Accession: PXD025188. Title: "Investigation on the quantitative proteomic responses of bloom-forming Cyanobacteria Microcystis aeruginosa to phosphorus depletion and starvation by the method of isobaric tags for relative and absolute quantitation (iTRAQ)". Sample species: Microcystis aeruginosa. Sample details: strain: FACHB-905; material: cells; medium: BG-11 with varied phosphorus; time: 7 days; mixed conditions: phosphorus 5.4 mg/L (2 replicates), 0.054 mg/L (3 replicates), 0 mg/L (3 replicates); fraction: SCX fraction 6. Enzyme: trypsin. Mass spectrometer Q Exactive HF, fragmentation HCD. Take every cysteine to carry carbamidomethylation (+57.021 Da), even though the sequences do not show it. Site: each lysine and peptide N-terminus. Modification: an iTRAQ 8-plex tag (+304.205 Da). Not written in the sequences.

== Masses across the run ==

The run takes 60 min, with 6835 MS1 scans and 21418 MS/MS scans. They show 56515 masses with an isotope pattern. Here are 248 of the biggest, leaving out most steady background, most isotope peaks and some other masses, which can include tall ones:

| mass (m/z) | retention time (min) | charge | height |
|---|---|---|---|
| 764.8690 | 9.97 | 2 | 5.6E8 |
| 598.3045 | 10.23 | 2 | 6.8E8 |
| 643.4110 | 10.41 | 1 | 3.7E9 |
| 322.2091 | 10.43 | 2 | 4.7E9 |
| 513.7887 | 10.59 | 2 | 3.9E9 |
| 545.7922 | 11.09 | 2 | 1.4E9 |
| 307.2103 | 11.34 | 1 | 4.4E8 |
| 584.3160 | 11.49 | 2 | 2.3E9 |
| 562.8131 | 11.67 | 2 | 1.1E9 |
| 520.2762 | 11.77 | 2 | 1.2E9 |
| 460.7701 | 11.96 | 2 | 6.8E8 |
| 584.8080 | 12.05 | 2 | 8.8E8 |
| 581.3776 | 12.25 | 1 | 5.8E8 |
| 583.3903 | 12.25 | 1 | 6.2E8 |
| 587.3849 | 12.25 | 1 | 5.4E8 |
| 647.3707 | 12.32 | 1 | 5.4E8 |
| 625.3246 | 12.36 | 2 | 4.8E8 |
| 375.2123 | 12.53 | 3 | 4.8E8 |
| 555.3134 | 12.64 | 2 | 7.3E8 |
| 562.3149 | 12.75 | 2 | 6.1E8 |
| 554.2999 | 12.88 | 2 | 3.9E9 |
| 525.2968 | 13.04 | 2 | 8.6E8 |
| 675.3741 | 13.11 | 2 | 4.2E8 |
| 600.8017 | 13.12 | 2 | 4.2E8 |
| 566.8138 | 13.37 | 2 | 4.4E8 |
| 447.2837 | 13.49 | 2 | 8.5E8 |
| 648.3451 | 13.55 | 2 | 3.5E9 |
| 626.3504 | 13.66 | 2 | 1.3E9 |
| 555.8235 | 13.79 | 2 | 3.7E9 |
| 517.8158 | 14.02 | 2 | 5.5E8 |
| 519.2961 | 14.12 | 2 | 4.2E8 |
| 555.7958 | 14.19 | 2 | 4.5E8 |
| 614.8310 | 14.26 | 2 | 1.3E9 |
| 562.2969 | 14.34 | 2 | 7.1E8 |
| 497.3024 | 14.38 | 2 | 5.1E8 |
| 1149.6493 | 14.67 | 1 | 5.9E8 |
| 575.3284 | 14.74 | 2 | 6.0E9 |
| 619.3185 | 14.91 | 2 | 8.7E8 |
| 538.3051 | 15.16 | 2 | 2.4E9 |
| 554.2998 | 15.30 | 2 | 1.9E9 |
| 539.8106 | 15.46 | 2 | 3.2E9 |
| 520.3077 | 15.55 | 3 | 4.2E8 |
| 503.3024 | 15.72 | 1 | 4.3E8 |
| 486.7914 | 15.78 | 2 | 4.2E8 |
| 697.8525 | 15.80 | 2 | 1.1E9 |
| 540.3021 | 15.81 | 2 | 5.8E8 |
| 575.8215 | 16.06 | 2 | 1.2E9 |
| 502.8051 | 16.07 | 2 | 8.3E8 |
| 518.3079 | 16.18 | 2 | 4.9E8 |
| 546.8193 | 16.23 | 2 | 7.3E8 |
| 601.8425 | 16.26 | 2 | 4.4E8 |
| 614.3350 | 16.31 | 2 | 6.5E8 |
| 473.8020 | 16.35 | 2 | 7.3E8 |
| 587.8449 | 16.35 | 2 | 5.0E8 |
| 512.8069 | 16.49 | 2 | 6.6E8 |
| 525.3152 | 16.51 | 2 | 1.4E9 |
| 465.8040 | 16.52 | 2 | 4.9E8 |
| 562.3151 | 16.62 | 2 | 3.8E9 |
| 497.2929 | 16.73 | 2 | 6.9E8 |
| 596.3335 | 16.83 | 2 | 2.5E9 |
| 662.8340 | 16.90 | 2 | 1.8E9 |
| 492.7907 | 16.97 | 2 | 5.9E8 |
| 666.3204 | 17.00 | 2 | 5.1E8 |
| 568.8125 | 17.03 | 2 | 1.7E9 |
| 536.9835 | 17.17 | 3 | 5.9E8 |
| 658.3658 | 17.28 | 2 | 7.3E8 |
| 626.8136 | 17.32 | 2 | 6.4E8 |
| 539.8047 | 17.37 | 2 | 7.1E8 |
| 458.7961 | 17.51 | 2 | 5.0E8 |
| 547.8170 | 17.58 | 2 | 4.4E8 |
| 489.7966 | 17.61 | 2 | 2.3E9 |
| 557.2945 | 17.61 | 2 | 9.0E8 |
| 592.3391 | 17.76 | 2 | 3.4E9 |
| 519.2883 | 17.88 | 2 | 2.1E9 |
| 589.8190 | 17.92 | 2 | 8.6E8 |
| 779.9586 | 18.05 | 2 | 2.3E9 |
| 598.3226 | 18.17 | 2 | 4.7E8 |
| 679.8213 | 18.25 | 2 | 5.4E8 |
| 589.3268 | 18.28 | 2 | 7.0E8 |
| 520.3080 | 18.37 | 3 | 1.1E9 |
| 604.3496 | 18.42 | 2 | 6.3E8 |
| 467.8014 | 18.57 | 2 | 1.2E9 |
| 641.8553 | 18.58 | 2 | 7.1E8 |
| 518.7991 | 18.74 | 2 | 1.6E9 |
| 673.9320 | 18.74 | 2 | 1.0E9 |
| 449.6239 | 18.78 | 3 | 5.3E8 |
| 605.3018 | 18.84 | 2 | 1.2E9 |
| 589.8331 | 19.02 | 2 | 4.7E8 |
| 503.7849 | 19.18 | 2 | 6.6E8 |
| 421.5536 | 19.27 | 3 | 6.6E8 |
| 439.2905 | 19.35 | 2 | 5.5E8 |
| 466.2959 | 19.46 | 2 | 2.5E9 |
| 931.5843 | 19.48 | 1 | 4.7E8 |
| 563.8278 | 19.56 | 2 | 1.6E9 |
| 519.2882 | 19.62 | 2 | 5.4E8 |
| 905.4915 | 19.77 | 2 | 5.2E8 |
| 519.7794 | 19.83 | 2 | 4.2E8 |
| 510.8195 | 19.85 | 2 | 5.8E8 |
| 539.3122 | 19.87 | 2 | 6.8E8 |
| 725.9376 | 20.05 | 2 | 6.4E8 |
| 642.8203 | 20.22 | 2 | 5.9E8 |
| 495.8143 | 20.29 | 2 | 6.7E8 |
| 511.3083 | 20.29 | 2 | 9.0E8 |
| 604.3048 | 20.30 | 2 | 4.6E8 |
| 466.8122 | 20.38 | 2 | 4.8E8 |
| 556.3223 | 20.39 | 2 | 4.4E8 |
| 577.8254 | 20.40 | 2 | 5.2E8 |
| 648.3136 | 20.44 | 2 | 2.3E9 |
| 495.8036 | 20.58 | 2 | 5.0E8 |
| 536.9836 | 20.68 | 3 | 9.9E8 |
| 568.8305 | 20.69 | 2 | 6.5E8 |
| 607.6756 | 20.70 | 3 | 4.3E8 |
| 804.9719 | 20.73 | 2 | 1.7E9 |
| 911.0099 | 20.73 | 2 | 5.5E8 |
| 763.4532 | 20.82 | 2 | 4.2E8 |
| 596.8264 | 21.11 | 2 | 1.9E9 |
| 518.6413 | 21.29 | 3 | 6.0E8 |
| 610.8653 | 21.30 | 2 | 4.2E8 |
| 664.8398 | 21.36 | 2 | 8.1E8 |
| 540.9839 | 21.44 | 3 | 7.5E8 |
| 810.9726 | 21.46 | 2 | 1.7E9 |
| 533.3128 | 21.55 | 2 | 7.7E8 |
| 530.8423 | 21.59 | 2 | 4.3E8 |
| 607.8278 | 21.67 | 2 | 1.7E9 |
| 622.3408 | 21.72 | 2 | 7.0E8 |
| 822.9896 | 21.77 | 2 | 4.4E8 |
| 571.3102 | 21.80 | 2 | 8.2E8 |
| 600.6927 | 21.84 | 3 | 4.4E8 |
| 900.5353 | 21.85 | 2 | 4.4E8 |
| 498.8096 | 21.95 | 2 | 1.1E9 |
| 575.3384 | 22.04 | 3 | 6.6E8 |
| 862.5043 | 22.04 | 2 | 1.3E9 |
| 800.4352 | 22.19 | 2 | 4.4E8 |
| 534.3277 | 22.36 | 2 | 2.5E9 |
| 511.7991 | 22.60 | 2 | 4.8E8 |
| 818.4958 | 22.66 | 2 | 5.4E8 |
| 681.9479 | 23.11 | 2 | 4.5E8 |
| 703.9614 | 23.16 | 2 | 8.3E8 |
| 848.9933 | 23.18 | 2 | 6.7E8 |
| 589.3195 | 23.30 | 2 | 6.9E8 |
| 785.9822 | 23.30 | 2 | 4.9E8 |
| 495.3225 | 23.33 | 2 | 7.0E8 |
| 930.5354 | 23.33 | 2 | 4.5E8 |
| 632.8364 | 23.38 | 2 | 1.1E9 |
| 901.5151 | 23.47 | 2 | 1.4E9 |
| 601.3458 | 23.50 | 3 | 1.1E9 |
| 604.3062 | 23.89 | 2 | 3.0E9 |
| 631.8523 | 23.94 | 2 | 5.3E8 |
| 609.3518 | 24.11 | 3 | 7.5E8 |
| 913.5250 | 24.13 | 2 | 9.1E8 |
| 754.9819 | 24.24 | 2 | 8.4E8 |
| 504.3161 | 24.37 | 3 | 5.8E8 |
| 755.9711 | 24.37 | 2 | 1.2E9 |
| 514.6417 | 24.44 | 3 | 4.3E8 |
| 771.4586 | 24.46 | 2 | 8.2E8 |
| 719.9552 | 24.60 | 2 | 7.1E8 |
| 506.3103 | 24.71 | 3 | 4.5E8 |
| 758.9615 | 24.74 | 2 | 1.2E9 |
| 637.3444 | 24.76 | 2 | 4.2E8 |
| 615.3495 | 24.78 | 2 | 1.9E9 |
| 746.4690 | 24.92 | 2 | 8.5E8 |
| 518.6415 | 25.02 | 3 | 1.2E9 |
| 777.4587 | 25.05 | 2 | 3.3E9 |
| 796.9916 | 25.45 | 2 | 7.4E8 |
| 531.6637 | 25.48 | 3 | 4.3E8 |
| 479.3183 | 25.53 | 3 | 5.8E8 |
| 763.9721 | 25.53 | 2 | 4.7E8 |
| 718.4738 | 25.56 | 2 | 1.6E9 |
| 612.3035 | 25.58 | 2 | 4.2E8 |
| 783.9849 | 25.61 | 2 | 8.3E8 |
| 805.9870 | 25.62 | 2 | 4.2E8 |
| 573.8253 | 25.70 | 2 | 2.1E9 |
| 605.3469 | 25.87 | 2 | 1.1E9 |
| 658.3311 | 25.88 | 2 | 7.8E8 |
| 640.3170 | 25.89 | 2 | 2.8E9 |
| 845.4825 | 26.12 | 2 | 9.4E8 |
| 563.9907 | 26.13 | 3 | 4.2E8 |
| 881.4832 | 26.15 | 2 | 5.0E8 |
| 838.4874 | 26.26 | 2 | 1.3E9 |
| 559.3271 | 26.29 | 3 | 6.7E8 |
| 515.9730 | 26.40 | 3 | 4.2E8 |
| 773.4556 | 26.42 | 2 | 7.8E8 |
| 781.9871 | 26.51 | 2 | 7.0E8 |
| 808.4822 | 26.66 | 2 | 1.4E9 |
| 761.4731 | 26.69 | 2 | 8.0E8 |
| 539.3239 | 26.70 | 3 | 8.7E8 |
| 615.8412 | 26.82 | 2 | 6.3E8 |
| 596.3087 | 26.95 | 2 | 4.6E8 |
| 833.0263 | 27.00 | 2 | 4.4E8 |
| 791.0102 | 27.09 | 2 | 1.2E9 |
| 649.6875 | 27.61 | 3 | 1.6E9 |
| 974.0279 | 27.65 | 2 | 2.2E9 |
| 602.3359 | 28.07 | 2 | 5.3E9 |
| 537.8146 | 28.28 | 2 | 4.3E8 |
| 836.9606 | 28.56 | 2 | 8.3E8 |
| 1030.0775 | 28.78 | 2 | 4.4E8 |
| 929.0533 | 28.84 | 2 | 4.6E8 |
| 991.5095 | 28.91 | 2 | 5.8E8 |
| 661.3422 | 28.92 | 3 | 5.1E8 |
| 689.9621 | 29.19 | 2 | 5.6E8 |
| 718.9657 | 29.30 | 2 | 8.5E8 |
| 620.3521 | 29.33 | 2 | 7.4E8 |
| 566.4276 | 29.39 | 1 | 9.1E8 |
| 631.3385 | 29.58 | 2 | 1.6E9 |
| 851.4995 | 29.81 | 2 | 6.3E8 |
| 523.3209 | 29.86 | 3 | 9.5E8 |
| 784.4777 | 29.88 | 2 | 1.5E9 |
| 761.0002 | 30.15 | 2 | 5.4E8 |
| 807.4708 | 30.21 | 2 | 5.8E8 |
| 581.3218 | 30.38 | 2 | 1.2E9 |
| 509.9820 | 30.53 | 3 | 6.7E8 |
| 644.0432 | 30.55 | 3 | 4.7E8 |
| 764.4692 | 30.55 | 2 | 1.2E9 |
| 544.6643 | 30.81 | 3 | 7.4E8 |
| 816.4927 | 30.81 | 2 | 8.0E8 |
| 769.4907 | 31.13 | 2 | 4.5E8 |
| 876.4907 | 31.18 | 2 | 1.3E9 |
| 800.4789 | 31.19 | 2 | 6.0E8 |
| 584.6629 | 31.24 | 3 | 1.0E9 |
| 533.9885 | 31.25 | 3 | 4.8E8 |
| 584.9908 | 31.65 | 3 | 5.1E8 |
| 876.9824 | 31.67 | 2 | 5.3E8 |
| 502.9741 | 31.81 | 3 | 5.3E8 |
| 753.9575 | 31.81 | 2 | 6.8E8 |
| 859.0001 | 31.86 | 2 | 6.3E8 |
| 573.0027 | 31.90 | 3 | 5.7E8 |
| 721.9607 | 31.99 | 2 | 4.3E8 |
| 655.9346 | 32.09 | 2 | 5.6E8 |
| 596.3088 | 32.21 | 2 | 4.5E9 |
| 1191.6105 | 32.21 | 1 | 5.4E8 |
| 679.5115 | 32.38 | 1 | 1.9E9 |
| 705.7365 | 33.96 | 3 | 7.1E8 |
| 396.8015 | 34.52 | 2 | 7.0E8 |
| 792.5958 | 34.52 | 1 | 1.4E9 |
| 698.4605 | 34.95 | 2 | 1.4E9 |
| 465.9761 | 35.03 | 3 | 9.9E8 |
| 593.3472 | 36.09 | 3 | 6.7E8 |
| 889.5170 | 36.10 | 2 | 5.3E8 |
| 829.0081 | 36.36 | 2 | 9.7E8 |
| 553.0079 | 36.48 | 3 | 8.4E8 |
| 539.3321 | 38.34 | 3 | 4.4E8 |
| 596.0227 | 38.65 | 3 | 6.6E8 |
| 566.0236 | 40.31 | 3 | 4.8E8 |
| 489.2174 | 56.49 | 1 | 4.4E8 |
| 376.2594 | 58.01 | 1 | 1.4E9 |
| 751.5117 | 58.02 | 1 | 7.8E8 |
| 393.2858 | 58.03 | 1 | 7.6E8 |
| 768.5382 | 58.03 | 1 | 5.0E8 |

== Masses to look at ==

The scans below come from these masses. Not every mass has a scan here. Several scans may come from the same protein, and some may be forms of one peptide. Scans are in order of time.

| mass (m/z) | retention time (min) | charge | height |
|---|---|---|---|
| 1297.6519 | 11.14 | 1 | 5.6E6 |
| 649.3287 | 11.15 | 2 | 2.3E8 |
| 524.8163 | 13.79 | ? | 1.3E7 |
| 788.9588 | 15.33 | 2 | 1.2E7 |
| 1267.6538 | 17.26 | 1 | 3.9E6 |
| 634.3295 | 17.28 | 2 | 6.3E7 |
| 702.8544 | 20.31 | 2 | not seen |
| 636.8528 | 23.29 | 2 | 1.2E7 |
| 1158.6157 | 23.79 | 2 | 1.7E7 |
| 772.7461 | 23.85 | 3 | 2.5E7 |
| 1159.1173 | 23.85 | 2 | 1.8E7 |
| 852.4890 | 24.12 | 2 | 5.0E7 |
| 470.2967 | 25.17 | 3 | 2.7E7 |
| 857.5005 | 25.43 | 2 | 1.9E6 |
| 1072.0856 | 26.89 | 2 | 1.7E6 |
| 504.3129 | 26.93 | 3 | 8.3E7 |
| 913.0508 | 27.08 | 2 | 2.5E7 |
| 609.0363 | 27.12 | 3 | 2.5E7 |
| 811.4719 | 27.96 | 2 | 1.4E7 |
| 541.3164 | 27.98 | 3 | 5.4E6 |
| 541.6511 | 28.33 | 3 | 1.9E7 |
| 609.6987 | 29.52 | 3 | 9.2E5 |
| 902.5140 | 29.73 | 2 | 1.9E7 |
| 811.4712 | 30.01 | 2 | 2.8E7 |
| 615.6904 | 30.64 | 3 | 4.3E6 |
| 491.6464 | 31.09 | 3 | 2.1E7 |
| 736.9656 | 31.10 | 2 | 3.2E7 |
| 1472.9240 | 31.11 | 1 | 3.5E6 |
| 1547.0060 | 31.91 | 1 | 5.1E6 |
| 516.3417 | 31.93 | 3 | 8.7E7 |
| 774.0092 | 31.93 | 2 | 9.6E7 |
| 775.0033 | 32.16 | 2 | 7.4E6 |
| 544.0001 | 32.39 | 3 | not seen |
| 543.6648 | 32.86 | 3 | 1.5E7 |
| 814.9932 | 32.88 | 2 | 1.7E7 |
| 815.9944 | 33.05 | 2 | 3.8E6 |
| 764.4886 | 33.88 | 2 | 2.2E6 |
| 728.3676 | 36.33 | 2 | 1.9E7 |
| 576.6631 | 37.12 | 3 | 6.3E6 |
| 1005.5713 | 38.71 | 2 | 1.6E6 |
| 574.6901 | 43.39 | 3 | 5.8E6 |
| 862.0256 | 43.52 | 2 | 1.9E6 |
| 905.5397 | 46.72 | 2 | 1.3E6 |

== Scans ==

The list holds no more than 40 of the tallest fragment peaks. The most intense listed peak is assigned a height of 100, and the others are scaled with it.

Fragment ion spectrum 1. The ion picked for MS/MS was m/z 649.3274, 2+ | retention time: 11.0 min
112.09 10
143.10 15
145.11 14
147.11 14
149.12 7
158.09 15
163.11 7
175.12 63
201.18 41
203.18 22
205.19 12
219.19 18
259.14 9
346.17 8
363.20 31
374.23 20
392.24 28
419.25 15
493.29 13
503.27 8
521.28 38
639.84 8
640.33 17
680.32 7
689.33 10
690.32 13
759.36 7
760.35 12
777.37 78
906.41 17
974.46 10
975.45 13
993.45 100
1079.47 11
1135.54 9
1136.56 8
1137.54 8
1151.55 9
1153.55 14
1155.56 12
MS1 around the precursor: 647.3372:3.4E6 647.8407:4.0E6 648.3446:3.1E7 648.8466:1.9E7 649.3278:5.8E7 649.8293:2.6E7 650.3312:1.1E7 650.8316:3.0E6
Ranked matches:
  SQ(deam)PTSESTR | 0.99
From: SH3b domain-containing protein (MAE_20050, B0JXK0)
Identified fragments:
ion	m/z
R-NH3 immonium	112.09
y1-NH3	158.09
y1	175.12
y2-NH3	259.14
y3-NH3	346.17
y3	363.20
b1	392.24
a2	493.29
b2-H2O	503.27
b2	521.28
prec-H2O++	640.33
y6	680.32
y7-H2O	759.36
y7-NH3	760.35
y7	777.37
y8	906.41

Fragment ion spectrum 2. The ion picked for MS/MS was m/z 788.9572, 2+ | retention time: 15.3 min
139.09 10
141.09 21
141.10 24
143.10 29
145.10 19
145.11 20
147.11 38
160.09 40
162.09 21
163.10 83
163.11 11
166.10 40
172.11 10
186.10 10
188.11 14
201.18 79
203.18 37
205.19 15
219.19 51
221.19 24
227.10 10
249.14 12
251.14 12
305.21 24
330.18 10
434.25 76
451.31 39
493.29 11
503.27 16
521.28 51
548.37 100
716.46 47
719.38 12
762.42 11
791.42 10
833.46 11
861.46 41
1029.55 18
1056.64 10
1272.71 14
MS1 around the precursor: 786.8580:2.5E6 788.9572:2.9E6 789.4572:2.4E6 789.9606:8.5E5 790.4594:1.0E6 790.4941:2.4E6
Ranked matches:
  ESPTAAPAPK | 0.99
From: SH3b domain-containing protein (MAE_20050, B0JXK0)
Identified fragments:
ion	m/z
cleaved tag	305.21
b1	434.25
y1	451.31
a2	493.29
b2-H2O	503.27
b2	521.28
y2	548.37
y4	716.46
b4	719.38
a6	833.46
b6	861.46
b8	1029.55
y8	1056.64

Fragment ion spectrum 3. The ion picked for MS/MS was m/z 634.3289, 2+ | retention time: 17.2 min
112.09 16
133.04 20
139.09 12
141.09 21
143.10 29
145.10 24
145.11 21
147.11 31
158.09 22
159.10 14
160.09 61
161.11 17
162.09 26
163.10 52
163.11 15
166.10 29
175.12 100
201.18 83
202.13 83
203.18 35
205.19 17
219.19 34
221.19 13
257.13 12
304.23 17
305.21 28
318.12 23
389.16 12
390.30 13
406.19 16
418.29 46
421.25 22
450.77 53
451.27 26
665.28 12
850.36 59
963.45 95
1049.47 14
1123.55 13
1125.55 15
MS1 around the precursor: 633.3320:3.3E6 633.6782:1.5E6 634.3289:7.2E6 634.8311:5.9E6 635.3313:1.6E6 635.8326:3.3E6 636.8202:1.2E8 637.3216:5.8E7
Ranked matches:
  LGQCVACR | 0.95
From: Fe-S cluster assembly protein (sufD, B0JGC4)
Identified fragments:
ion	m/z
R-NH3 immonium	112.09
C(cam) immonium	133.04
y1-NH3	158.09
y1	175.12
y2-NH3	318.12
y3-NH3	389.16
a1	390.30
y3	406.19
b1	418.29
y5	665.28
y7	850.36

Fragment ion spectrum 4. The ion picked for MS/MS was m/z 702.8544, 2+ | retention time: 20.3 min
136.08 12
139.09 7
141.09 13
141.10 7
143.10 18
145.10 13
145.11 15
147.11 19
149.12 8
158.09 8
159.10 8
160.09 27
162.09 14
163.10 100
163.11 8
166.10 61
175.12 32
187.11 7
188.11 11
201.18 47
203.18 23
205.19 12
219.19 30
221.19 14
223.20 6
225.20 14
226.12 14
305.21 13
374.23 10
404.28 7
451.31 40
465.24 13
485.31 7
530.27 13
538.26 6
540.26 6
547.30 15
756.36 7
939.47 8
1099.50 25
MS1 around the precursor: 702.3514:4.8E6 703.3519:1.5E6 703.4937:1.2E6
Ranked matches:
  CYQTPQFR at M+1 | 0.60
From: Phycocyanobilin:ferredoxin oxidoreductase (pcyA, B0JPG5), if the peptide is right
Identified fragments:
ion	m/z
Y immonium	136.08
y1-NH3	158.09
y1	175.12
cleaved tag	305.21
b1	465.24
y4-NH3	530.27
y4	547.30
b3	756.36
y7	939.47

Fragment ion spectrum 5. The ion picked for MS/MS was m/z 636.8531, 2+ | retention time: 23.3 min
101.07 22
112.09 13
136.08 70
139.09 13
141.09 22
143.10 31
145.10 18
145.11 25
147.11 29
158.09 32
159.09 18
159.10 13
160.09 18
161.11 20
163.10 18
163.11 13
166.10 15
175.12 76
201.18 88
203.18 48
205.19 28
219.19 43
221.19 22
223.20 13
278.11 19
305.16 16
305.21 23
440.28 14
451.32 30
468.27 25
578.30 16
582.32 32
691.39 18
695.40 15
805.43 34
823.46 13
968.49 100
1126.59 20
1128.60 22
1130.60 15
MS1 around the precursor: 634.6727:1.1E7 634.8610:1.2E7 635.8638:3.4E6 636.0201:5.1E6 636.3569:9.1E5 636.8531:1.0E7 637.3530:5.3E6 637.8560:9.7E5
Ranked matches:
  YNLQQFR | 0.98
From: Uncharacterized protein (MAE_48310, B0JVR0)
Identified fragments:
ion	m/z
Q immonium	101.07
R-NH3 immonium	112.09
Y immonium	136.08
y1-NH3	158.09
y1	175.12
y2-NH3	305.16
cleaved tag	305.21
a1	440.28
b1	468.27
y4	578.30
b2	582.32
y5	691.39
b3	695.40
y6	805.43
b4	823.46

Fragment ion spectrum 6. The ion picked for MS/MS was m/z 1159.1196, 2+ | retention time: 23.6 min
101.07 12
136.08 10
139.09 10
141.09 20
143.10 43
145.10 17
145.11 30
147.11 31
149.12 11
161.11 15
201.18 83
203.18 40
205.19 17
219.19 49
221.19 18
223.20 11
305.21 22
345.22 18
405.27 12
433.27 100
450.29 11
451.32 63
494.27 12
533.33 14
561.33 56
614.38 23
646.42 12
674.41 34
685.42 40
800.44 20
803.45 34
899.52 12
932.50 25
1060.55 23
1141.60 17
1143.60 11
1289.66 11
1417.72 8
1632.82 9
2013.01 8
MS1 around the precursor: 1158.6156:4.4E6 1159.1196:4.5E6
Ranked matches:
  QQLEEQTQQVDAYK at M+1 | 0.99
From: Protein GrpE (grpE, B0JN66)
Identified fragments:
ion	m/z
Q immonium	101.07
Y immonium	136.08
cleaved tag	305.21
a1	405.27
b1	433.27
y1	451.32
a2	533.33
b2	561.33
y2	614.38
a3	646.42
b3	674.41
y3	685.42
y4	800.44
b4	803.45
y5	899.52
b5	932.50
b6	1060.55
b7-H2O	1143.60
b8	1289.66
b9	1417.72

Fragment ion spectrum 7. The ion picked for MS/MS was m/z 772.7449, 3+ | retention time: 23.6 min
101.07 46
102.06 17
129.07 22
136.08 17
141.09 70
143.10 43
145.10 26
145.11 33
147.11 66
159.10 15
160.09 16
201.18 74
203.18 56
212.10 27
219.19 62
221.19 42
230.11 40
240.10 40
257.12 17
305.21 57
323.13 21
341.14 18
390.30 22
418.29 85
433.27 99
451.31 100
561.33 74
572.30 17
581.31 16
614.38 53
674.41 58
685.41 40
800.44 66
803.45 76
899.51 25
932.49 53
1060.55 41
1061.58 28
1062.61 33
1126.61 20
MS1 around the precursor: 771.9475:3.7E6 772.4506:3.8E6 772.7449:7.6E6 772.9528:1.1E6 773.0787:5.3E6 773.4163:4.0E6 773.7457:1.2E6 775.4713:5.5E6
Ranked matches:
  QQLEEQTQQVDAYK | 0.99
From: Protein GrpE (grpE, B0JN66)
Identified fragments:
ion	m/z
Q immonium	101.07
E immonium	102.06
Y immonium	136.08
internal-QT-H2O	212.10
internal-QT	230.11
internal-QQ	257.12
b1	433.27
y1	451.31
b2	561.33
y2	614.38
b3	674.41
y3	685.41
y4	800.44
b4	803.45
y5	899.51
b5	932.49
b6	1060.55

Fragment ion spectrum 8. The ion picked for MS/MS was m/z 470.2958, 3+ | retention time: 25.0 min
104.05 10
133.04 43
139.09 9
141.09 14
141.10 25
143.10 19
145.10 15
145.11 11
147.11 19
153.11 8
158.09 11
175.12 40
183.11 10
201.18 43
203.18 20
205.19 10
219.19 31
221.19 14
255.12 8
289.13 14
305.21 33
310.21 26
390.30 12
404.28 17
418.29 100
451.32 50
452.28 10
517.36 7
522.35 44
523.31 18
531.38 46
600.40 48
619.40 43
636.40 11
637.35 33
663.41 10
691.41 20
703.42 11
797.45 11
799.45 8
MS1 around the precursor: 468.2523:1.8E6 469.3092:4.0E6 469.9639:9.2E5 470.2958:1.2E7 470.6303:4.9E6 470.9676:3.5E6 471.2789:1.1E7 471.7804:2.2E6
Ranked matches:
  ILCVPAK | 0.99
From: Inorganic pyrophosphatase (ppa, B0JUS6)
Identified fragments:
ion	m/z
C(cam) immonium	133.04
cleaved tag	305.21
y3++	310.21
a1	390.30
b1	418.29
y1	451.32
y2	522.35
b2	531.38
y3	619.40
a3	663.41
b3	691.41

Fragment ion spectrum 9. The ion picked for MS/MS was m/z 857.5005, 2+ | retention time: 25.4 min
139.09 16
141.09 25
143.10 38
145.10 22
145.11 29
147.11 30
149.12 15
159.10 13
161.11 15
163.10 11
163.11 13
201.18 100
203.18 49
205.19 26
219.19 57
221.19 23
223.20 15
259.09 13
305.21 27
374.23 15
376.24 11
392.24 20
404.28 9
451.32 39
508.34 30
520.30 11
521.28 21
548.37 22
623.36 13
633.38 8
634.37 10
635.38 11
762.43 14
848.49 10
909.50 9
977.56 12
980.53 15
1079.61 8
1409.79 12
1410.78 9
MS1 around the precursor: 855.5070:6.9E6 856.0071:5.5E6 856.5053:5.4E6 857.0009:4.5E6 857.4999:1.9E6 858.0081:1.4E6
Ranked matches:
  SQLEFAVSPK | 0.98
From: Peptidase A2 domain-containing protein (MAE_40420, B0JQZ5)
Identified fragments:
ion	m/z
cleaved tag	305.21
b1	392.24
y1	451.32
b2	520.30
y2	548.37
b3	633.38
b4	762.43
prec-H2O++	848.49
b5	909.50
b6	980.53
b7	1079.61

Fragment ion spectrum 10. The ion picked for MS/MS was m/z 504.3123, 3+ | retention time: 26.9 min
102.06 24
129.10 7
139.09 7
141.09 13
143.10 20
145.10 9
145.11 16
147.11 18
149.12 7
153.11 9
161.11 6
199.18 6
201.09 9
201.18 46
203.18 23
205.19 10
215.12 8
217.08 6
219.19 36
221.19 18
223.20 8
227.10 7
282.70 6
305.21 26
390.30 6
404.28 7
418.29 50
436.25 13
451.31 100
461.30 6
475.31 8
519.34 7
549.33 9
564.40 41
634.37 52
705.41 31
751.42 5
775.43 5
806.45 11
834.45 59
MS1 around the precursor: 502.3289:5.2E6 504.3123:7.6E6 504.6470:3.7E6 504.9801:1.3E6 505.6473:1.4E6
Ranked matches:
  ITDAEILK | 0.99
From: DUF1257 domain-containing protein (MAE_26790, B0JIK3)
Identified fragments:
ion	m/z
E immonium	102.06
internal-AE	201.09
internal-TD	217.08
y2++	282.70
cleaved tag	305.21
a1	390.30
b1	418.29
y1	451.31
b2	519.34
y2	564.40
b3	634.37
b4	705.41
a5	806.45
b5	834.45

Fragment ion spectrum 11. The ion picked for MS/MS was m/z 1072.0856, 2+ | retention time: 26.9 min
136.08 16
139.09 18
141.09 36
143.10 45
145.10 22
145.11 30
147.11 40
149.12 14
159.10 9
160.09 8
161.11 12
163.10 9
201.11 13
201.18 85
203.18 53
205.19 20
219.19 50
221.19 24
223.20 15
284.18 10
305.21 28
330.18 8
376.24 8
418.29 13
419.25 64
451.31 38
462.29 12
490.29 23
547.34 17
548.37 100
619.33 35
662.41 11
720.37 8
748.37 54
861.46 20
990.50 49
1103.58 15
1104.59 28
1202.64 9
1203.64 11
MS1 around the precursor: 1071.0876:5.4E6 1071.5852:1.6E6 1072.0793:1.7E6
Ranked matches:
  NAEEIEIVNYNPK at M+2 | 0.95
From: UDP-glucose 4-epimerase (MAE_46480, B0JUM2)
Identified fragments:
ion	m/z
Y immonium	136.08
cleaved tag	305.21
b1	419.25
y1	451.31
a2	462.29
b2	490.29
y2	548.37
b3	619.33
y3	662.41
b4	748.37
b5	861.46
b6	990.50
b7	1103.58
b7 M+1	1104.59
b8	1202.64
b8 M+1	1203.64

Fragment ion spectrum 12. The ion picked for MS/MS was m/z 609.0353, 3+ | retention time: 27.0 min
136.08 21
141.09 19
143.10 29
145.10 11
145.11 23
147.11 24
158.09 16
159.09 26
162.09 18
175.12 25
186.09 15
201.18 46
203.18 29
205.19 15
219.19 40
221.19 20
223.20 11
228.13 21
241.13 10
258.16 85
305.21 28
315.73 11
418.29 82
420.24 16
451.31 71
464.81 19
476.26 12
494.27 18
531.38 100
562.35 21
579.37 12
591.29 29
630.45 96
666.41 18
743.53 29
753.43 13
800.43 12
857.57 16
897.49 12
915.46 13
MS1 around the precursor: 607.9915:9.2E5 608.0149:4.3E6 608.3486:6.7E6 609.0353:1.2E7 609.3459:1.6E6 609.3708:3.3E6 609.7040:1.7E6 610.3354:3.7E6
Ranked matches:
  ILVLNAGSSSQK | 0.99
From: Acetate kinase (ackA, B0JMT8)
Identified fragments:
ion	m/z
internal-NA-CO	158.09
internal-NA	186.09
internal-LN	228.13
cleaved tag	305.21
b1	418.29
y1	451.31
b2	531.38
y2-NH3	562.35
y2	579.37
b3	630.45
y3	666.41
b4	743.53
y4	753.43
b5	857.57
y6	897.49

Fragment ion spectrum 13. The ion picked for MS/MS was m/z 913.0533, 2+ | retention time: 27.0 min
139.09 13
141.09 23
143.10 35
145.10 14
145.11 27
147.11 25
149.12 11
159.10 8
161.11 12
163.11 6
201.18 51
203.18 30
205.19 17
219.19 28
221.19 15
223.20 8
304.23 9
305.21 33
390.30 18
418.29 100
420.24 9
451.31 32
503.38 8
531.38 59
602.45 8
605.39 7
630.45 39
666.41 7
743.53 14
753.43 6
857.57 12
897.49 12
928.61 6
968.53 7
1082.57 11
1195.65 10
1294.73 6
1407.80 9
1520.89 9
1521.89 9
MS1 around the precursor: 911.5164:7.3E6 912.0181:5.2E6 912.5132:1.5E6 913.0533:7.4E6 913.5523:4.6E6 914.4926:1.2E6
Same neutral mass as scan 12, at another charge and at about the same time. The peaks in common include scan 12's b2, b3, b4, b5, y1, y3, y4 and y6.
Ranked matches:
  ILVLNAGSSSQK | 0.99
From: Acetate kinase (ackA, B0JMT8)
Identified fragments:
ion	m/z
cleaved tag	305.21
a1	390.30
b1	418.29
y1	451.31
a2	503.38
b2	531.38
a3	602.45
b3	630.45
y3	666.41
b4	743.53
y4	753.43
b5	857.57
y6	897.49
b6	928.61
y7	968.53
y8	1082.57
y9	1195.65
y10	1294.73
y11	1407.80

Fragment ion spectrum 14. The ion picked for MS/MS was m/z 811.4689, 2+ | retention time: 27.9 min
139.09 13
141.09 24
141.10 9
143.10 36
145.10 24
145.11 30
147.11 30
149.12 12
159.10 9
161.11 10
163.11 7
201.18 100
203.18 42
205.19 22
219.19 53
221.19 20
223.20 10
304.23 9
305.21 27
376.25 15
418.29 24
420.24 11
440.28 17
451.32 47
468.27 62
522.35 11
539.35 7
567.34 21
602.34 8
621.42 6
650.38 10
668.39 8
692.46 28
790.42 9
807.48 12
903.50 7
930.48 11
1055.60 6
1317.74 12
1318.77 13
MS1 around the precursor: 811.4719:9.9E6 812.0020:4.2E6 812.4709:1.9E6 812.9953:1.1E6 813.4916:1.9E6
Ranked matches:
  YVTFN(deam)GLAK | 0.99
From: UDP-glucose 4-epimerase (MAE_46480, B0JUM2)
Identified fragments:
ion	m/z
cleaved tag	305.21
a1	440.28
y1	451.32
b1	468.27
y2	522.35
a2	539.35
b2	567.34
b3-H2O	650.38
b3	668.39
y4	692.46
y5	807.48
b5	930.48
y7	1055.60

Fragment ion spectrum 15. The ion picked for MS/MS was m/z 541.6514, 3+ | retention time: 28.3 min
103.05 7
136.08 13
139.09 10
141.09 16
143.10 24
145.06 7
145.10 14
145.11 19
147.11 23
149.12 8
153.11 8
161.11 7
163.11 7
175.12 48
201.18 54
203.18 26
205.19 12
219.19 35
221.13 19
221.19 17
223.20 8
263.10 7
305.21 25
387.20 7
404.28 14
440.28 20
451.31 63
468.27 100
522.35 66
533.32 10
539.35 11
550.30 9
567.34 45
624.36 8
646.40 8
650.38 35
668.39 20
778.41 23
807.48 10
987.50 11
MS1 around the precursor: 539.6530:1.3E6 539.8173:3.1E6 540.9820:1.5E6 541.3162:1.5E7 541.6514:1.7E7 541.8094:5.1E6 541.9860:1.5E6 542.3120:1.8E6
Ranked matches:
  YVTFN(deam)GLAK at M+1 | 0.90
From: UDP-glucose 4-epimerase (MAE_46480, B0JUM2)
Identified fragments:
ion	m/z
Y immonium	136.08
internal-FN(deam)	263.10
cleaved tag	305.21
a1	440.28
y1	451.31
b1	468.27
y2	522.35
a2	539.35
b2	567.34
b3-H2O	650.38
b3	668.39
y5	807.48
b6	987.50

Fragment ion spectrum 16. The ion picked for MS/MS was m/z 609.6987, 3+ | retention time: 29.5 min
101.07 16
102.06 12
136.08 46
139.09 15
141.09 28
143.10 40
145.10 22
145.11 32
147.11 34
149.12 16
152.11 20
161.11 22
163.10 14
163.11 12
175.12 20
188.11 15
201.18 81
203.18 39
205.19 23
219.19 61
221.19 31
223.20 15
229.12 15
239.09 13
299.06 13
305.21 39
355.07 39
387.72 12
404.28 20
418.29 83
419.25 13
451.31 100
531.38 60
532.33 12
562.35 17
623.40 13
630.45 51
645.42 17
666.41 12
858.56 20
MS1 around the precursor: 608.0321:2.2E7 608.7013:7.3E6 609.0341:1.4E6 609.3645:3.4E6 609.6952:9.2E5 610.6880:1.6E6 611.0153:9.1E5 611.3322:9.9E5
Ranked matches:
  ILVLN(deam)AGSSSQK at M+1 | 0.40
From: Acetate kinase (ackA, B0JMT8), if the peptide is right
Identified fragments:
ion	m/z
Q immonium	101.07
cleaved tag	305.21
b1	418.29
y1	451.31
b2	531.38
y2-NH3	562.35
b3	630.45
y3	666.41
b5	858.56

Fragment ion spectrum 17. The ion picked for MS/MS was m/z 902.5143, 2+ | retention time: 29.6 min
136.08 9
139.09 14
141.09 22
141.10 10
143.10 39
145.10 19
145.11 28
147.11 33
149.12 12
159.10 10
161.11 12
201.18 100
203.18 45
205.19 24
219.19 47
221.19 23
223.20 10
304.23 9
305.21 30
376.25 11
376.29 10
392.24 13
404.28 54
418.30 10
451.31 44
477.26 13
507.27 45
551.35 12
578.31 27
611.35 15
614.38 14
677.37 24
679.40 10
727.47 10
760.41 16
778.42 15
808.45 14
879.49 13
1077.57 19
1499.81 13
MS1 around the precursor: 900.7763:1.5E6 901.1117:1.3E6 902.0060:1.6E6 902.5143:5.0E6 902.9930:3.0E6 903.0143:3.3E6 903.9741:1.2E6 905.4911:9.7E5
Ranked matches:
  SDAVTIADIYK | 0.99
From: DUF3782 domain-containing protein (MAE_39930, B0JQU6)
Identified fragments:
ion	m/z
Y immonium	136.08
cleaved tag	305.21
b1	392.24
y1	451.31
b2	507.27
b3	578.31
y2	614.38
b4	677.37
y3	727.47
b5-H2O	760.41
b5	778.42
b8	1077.57

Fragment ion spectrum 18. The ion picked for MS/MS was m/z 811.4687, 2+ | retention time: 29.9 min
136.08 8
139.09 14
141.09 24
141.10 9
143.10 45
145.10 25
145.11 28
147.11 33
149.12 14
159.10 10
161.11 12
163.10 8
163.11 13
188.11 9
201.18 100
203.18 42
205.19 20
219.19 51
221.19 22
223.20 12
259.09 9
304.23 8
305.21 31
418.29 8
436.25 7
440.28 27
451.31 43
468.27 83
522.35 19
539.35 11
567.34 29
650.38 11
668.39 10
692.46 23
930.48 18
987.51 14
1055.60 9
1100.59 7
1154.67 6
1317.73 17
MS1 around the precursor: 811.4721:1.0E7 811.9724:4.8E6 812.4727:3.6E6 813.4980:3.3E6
Same precursor as scan 14, but 2 min later. The peaks in common include that scan's b1, b2, b3, b5, y1, y2, y4 and y7.
Ranked matches:
  YVTFN(deam)GLAK | 0.98
From: UDP-glucose 4-epimerase (MAE_46480, B0JUM2)
Identified fragments:
ion	m/z
Y immonium	136.08
cleaved tag	305.21
a1	440.28
y1	451.31
b1	468.27
y2	522.35
a2	539.35
b2	567.34
b3-H2O	650.38
b3	668.39
y4	692.46
b5	930.48
b6	987.51
y7	1055.60
b7	1100.59
y8	1154.67

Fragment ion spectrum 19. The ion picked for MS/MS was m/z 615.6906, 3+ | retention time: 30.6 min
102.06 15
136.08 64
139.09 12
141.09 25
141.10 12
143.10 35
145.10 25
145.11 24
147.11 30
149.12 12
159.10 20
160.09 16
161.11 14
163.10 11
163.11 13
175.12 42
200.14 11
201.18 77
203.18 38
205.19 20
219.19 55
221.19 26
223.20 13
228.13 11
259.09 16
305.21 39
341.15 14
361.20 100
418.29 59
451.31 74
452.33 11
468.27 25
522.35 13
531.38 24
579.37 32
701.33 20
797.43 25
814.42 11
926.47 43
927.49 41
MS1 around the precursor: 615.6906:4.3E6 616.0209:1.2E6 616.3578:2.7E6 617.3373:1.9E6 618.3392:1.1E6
Ranked matches:
  YTLN(deam)EINLGAK | 0.95
From: Fe-S cluster assembly protein (sufD, B0JGC4)
Identified fragments:
ion	m/z
E immonium	102.06
Y immonium	136.08
cleaved tag	305.21
y1	451.31
b1	468.27
y2	522.35
y3	579.37
b4	797.43
b5	926.47

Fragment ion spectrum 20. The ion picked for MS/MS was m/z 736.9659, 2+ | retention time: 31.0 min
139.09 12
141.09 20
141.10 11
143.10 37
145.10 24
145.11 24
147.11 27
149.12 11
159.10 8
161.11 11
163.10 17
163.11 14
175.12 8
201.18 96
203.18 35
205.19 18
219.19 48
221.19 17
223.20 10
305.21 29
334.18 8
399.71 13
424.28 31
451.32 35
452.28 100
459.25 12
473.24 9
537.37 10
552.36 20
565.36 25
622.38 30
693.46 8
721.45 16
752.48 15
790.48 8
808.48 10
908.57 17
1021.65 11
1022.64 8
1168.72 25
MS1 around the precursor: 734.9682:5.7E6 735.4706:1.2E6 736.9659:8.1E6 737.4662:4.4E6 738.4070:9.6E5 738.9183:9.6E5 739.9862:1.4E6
Ranked matches:
  FIGVSLTK | 0.99
From: UDP-glucose 4-epimerase (MAE_46480, B0JUM2)
Identified fragments:
ion	m/z
cleaved tag	305.21
a1	424.28
y1	451.32
b1	452.28
a2	537.37
y2	552.36
b2	565.36
b3	622.38
a4	693.46
b4	721.45
y4	752.48
b5-H2O	790.48
b5	808.48
y6	908.57
y7	1021.65

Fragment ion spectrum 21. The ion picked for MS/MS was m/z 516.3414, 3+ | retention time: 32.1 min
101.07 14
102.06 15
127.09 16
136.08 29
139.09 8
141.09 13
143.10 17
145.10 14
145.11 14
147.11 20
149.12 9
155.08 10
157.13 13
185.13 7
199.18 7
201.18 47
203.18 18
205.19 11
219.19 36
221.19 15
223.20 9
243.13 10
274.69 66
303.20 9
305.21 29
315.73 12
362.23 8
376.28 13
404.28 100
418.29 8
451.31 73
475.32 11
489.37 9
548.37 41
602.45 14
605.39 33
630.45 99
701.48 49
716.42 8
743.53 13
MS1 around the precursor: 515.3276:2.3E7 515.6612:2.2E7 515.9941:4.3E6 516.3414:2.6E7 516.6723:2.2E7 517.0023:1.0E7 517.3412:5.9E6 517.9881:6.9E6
Ranked matches:
  VLIALQGPK | 0.99
From: Aminomethyltransferase (gcvT, B0JJ08)
Identified fragments:
ion	m/z
Q immonium	101.07
internal-GP-CO	127.09
internal-GP	155.08
y2++	274.69
y3++	303.20
cleaved tag	305.21
a1	376.28
b1	404.28
y1	451.31
a2	489.37
y2	548.37
a3	602.45
y3	605.39
b3	630.45
b4	701.48
y4-NH3	716.42

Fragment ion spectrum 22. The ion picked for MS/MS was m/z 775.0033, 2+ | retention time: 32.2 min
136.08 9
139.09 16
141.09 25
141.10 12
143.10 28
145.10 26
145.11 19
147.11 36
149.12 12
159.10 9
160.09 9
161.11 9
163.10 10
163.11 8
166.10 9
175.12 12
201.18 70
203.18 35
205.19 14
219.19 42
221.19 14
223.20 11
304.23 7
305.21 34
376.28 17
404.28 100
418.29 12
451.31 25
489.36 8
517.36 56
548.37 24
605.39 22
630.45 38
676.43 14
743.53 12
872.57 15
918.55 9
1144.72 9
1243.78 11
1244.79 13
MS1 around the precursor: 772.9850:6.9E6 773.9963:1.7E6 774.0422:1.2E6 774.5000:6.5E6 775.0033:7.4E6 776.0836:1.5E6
Ranked matches:
  VLIALQ(deam)GPK at M+1 | 0.90
From: Aminomethyltransferase (gcvT, B0JJ08)
Identified fragments:
ion	m/z
cleaved tag	305.21
a1	376.28
b1	404.28
y1	451.31
a2	489.36
b2	517.36
y2	548.37
y3	605.39
b3	630.45
y6	918.55
y8	1144.72

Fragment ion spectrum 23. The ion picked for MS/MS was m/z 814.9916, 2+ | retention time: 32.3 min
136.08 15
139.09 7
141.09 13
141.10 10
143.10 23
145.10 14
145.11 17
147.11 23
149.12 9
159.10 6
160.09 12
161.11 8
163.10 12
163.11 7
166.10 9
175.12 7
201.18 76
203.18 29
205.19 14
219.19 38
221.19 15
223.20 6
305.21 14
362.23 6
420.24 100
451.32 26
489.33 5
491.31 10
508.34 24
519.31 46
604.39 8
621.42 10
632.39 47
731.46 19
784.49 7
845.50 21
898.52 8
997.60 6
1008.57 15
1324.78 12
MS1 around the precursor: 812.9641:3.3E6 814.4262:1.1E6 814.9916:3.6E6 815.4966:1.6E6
Ranked matches:
  DVLVNYLGK | 0.99
From: Fe-S cluster assembly protein (sufD, B0JGC4)
Identified fragments:
ion	m/z
Y immonium	136.08
cleaved tag	305.21
b1	420.24
y1	451.32
a2	491.31
y2	508.34
b2	519.31
a3	604.39
y3	621.42
b3	632.39
b4	731.46
y4	784.49
b5	845.50
y5	898.52
y6	997.60
b6	1008.57

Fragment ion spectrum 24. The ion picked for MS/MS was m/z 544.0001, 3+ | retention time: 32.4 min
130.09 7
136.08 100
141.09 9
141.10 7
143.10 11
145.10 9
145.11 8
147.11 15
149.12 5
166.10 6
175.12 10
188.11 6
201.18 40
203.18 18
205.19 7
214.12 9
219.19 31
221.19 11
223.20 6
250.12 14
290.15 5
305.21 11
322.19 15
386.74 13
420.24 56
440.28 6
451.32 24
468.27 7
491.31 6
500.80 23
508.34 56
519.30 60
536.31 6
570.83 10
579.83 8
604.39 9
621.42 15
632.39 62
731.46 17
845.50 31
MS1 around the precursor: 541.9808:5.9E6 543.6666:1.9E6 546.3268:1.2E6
Ranked matches:
  DVLVNYLGK at M+1 | 0.99
From: Fe-S cluster assembly protein (sufD, B0JGC4)
Identified fragments:
ion	m/z
Y immonium	136.08
internal-VN	214.12
cleaved tag	305.21
b1	420.24
y1	451.32
a2	491.31
y2	508.34
b2	519.30
a3	604.39
y3	621.42
b3	632.39
b4	731.46
b5	845.50

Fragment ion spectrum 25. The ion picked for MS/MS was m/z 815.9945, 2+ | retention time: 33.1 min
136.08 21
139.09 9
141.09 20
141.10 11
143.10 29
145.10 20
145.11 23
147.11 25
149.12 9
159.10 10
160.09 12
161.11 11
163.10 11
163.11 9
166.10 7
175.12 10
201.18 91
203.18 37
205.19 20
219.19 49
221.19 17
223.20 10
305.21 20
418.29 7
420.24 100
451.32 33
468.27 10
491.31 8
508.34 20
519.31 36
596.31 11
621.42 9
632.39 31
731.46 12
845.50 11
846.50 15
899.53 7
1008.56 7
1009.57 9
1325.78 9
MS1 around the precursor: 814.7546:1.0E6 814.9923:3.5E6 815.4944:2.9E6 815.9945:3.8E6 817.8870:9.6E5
Ranked matches:
  DVLVNYLGK at M+2 | 0.99
From: Fe-S cluster assembly protein (sufD, B0JGC4)
Identified fragments:
ion	m/z
Y immonium	136.08
cleaved tag	305.21
b1	420.24
y1	451.32
a2	491.31
y2	508.34
b2	519.31
y3	621.42
b3	632.39
b4	731.46
b5	845.50
b5 M+1	846.50
b6	1008.56
b6 M+1	1009.57

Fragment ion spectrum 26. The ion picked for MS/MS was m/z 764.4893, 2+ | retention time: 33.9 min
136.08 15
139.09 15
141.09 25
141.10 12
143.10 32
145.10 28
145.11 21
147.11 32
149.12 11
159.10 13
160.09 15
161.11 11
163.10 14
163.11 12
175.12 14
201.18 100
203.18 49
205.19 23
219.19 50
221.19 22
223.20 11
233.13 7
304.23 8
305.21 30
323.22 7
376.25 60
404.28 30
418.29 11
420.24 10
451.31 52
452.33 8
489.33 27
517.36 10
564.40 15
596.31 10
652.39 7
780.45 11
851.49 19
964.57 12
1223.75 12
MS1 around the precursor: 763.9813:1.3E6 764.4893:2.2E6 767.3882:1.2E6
Ranked matches:
  AIYQALLK | 0.99
From: beta-N-acetylhexosaminidase (MAE_09770, B0JRP9)
Identified fragments:
ion	m/z
Y immonium	136.08
cleaved tag	305.21
b1	376.25
y1	451.31
b2	489.33
y2	564.40
b3	652.39
b4	780.45
b5	851.49
b6	964.57

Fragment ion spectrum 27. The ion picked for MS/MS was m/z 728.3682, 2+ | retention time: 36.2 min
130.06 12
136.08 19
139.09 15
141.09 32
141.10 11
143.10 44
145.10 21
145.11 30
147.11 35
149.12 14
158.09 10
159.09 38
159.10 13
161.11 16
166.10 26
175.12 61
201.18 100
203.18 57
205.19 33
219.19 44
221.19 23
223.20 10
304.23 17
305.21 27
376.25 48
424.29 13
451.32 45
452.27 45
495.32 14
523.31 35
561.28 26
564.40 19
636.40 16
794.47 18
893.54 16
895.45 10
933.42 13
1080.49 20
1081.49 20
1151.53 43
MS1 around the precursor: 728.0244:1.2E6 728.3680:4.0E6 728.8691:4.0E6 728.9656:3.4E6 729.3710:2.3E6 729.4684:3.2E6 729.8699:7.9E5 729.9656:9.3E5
Ranked matches:
  AFGWEWAER | 0.98
From: Phycocyanobilin:ferredoxin oxidoreductase (pcyA, B0JPG5)
Identified fragments:
ion	m/z
y1-NH3	158.09
W immonium	159.09
y1	175.12
b1	376.25
a2	495.32
b2	523.31
y4	561.28
b5	895.45
y7	933.42
y8	1080.49
y8 M+1	1081.49

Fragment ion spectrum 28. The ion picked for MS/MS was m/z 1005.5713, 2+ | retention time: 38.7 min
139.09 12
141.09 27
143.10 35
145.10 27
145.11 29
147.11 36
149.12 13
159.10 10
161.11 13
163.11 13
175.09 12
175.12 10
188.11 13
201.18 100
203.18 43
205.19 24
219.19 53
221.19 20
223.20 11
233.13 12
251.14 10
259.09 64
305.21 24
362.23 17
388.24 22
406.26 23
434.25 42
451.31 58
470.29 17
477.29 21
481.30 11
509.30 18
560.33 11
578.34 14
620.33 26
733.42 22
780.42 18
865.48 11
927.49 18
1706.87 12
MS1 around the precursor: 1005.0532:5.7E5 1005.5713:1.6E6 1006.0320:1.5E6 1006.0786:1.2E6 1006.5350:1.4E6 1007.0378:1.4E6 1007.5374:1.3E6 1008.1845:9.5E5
Ranked matches:
  EWILGNLEGSGVK | 0.35
From: Aminomethyltransferase (gcvT, B0JJ08), if the peptide is right
Identified fragments:
ion	m/z
a1	406.26
b1	434.25
y1	451.31
b2	620.33
b3	733.42

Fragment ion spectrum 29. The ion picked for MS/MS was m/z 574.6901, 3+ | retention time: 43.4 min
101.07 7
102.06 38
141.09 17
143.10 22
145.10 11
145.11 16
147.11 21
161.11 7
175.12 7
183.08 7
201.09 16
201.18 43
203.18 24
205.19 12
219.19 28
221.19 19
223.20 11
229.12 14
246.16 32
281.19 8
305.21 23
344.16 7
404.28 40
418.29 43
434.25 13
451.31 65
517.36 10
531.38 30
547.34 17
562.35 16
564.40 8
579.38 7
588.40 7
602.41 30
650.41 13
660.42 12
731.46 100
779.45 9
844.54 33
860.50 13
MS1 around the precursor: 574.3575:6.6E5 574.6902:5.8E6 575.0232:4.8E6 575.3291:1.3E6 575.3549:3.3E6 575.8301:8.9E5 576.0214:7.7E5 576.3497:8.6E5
Ranked matches:
  LLAELVEAQK | 0.99
From: DUF3782 domain-containing protein (MAE_02700, B0JM75)
Identified fragments:
ion	m/z
Q immonium	101.07
E immonium	102.06
internal-AE-H2O	183.08
internal-AE	201.09
internal-VE	229.12
cleaved tag	305.21
b1	418.29
y1	451.31
b2	531.38
y2-NH3	562.35
y2	579.38
b3	602.41
y3	650.41
b4	731.46
y4	779.45
b5	844.54
y5-H2O	860.50

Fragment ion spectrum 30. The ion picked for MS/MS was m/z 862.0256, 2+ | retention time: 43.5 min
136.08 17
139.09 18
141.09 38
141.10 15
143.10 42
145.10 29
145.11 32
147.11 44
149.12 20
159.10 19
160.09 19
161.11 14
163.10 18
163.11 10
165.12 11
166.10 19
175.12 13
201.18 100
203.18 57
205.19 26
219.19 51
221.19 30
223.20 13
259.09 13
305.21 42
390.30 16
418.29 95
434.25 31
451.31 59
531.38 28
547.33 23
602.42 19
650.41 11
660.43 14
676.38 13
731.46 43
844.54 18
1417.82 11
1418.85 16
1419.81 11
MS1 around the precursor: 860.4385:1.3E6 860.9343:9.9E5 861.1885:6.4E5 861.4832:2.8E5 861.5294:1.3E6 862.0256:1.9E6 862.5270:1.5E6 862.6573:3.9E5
Ranked matches:
  LLAELVEAQK at M+1 | 0.80
From: DUF3782 domain-containing protein (MAE_02700, B0JM75), if the peptide is right
Identified fragments:
ion	m/z
a1	390.30
b1	418.29
y1	451.31
b2	531.38
b3	602.42
y3	650.41
b4	731.46
b5	844.54

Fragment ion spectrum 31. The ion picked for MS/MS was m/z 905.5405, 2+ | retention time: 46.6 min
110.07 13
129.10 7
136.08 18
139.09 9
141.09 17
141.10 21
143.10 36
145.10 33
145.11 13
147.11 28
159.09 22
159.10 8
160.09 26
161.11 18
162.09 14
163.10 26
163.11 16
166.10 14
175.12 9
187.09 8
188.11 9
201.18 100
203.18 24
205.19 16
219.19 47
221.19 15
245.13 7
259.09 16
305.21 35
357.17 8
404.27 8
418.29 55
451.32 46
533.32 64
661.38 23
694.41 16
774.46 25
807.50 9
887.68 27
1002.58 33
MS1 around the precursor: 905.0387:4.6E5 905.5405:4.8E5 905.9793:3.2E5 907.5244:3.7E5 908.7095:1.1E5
Ranked matches:
  IDQLLDLGWK at M+1 | 0.99
From: NAD(P)H-quinone oxidoreductase subunit 1 (ndhA, B0JHQ5)
Identified fragments:
ion	m/z
W immonium	159.09
cleaved tag	305.21
internal-DQL	357.17
b1	418.29
y1	451.32
b2	533.32
b3	661.38
y3	694.41
b4	774.46
y4	807.50
b6	1002.58

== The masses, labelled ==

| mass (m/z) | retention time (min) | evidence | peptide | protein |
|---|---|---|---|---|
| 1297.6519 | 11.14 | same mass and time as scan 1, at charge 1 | SQ(deam)PTSESTR | SH3b domain-containing protein (B0JXK0) |
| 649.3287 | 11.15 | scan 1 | SQ(deam)PTSESTR | SH3b domain-containing protein (B0JXK0) |
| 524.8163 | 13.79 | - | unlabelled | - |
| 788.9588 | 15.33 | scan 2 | ESPTAAPAPK | SH3b domain-containing protein (B0JXK0) |
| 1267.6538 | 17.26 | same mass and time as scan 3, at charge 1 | LGQCVACR | sufD |
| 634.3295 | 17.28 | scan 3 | LGQCVACR | sufD |
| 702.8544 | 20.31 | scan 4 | CYQTPQFR at M+1 (uncertain) | pcyA, if the peptide is right |
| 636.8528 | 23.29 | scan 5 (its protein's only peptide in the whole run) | YNLQQFR | Uncharacterized protein (B0JVR0) (rests on one peptide) |
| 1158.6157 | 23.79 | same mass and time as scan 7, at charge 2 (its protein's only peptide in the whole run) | QQLEEQTQQVDAYK | grpE (rests on one peptide) |
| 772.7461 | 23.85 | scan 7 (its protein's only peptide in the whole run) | QQLEEQTQQVDAYK | grpE (rests on one peptide) |
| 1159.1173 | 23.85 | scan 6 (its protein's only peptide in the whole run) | QQLEEQTQQVDAYK at M+1 | grpE (rests on one peptide) |
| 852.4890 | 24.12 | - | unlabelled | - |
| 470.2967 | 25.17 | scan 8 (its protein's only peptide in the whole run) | ILCVPAK | ppa (rests on one peptide) |
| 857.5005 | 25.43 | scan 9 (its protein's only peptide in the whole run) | SQLEFAVSPK | Peptidase A2 domain-containing protein (B0JQZ5) (rests on one peptide) |
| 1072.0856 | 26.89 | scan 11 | NAEEIEIVNYNPK at M+2 | UDP-glucose 4-epimerase (B0JUM2) |
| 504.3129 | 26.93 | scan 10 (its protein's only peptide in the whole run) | ITDAEILK | DUF1257 domain-containing protein (B0JIK3) (rests on one peptide) |
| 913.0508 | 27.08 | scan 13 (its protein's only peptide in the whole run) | ILVLNAGSSSQK | ackA (rests on one peptide) |
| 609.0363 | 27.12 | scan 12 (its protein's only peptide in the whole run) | ILVLNAGSSSQK | ackA (rests on one peptide) |
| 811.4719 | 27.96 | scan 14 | YVTFN(deam)GLAK | UDP-glucose 4-epimerase (B0JUM2) |
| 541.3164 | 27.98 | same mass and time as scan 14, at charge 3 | YVTFN(deam)GLAK | UDP-glucose 4-epimerase (B0JUM2) |
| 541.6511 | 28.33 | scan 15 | YVTFN(deam)GLAK at M+1 | UDP-glucose 4-epimerase (B0JUM2) |
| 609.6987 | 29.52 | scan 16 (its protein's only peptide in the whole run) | ILVLN(deam)AGSSSQK at M+1 (only a guess) | ackA, if the peptide is right (rests on one peptide) |
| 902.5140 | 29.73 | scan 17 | SDAVTIADIYK | DUF3782 domain-containing protein (B0JQU6) |
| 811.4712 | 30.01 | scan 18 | YVTFN(deam)GLAK | UDP-glucose 4-epimerase (B0JUM2) |
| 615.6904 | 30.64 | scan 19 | YTLN(deam)EINLGAK | sufD |
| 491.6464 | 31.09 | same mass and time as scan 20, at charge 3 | FIGVSLTK | UDP-glucose 4-epimerase (B0JUM2) |
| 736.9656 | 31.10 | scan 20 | FIGVSLTK | UDP-glucose 4-epimerase (B0JUM2) |
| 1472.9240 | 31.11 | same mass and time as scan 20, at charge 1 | FIGVSLTK | UDP-glucose 4-epimerase (B0JUM2) |
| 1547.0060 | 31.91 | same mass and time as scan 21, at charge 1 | VLIALQGPK | gcvT |
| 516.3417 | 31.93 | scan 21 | VLIALQGPK | gcvT |
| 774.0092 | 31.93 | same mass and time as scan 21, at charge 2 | VLIALQGPK | gcvT |
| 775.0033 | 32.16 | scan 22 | VLIALQ(deam)GPK at M+1 | gcvT |
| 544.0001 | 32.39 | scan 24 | DVLVNYLGK at M+1 | sufD |
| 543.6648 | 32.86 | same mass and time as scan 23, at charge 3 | DVLVNYLGK | sufD |
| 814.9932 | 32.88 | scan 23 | DVLVNYLGK | sufD |
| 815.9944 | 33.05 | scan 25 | DVLVNYLGK at M+2 | sufD |
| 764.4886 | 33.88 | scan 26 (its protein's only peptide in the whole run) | AIYQALLK | beta-N-acetylhexosaminidase (B0JRP9) (rests on one peptide) |
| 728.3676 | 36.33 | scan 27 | AFGWEWAER | pcyA |
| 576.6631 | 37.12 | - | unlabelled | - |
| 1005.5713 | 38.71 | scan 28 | EWILGNLEGSGVK (only a guess) | gcvT, if the peptide is right |
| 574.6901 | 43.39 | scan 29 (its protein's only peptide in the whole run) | LLAELVEAQK | DUF3782 domain-containing protein (B0JM75) (rests on one peptide) |
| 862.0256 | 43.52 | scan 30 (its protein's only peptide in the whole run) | LLAELVEAQK at M+1 (uncertain) | DUF3782 domain-containing protein (B0JM75), if the peptide is right (rests on one peptide) |
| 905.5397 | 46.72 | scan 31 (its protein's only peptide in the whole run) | IDQLLDLGWK at M+1 | ndhA (rests on one peptide) |

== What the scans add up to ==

- Scans 1 and 2: 2 peptides of SH3b domain-containing protein (MAE_20050, B0JXK0). These scans cover residues 80-89 and 122-130 of its 173 residues.
- Scans 3, 19, 23, 24 and 25: 3 peptides of Fe-S cluster assembly protein (sufD, B0JGC4). These scans cover residues 126-134, 262-272 and 431-438 of its 441 residues.
- Scans 11, 14, 15, 18 and 20: 3 peptides of UDP-glucose 4-epimerase (MAE_46480, B0JUM2). These scans cover residues 11-18, 212-220 and 229-241 of its 313 residues.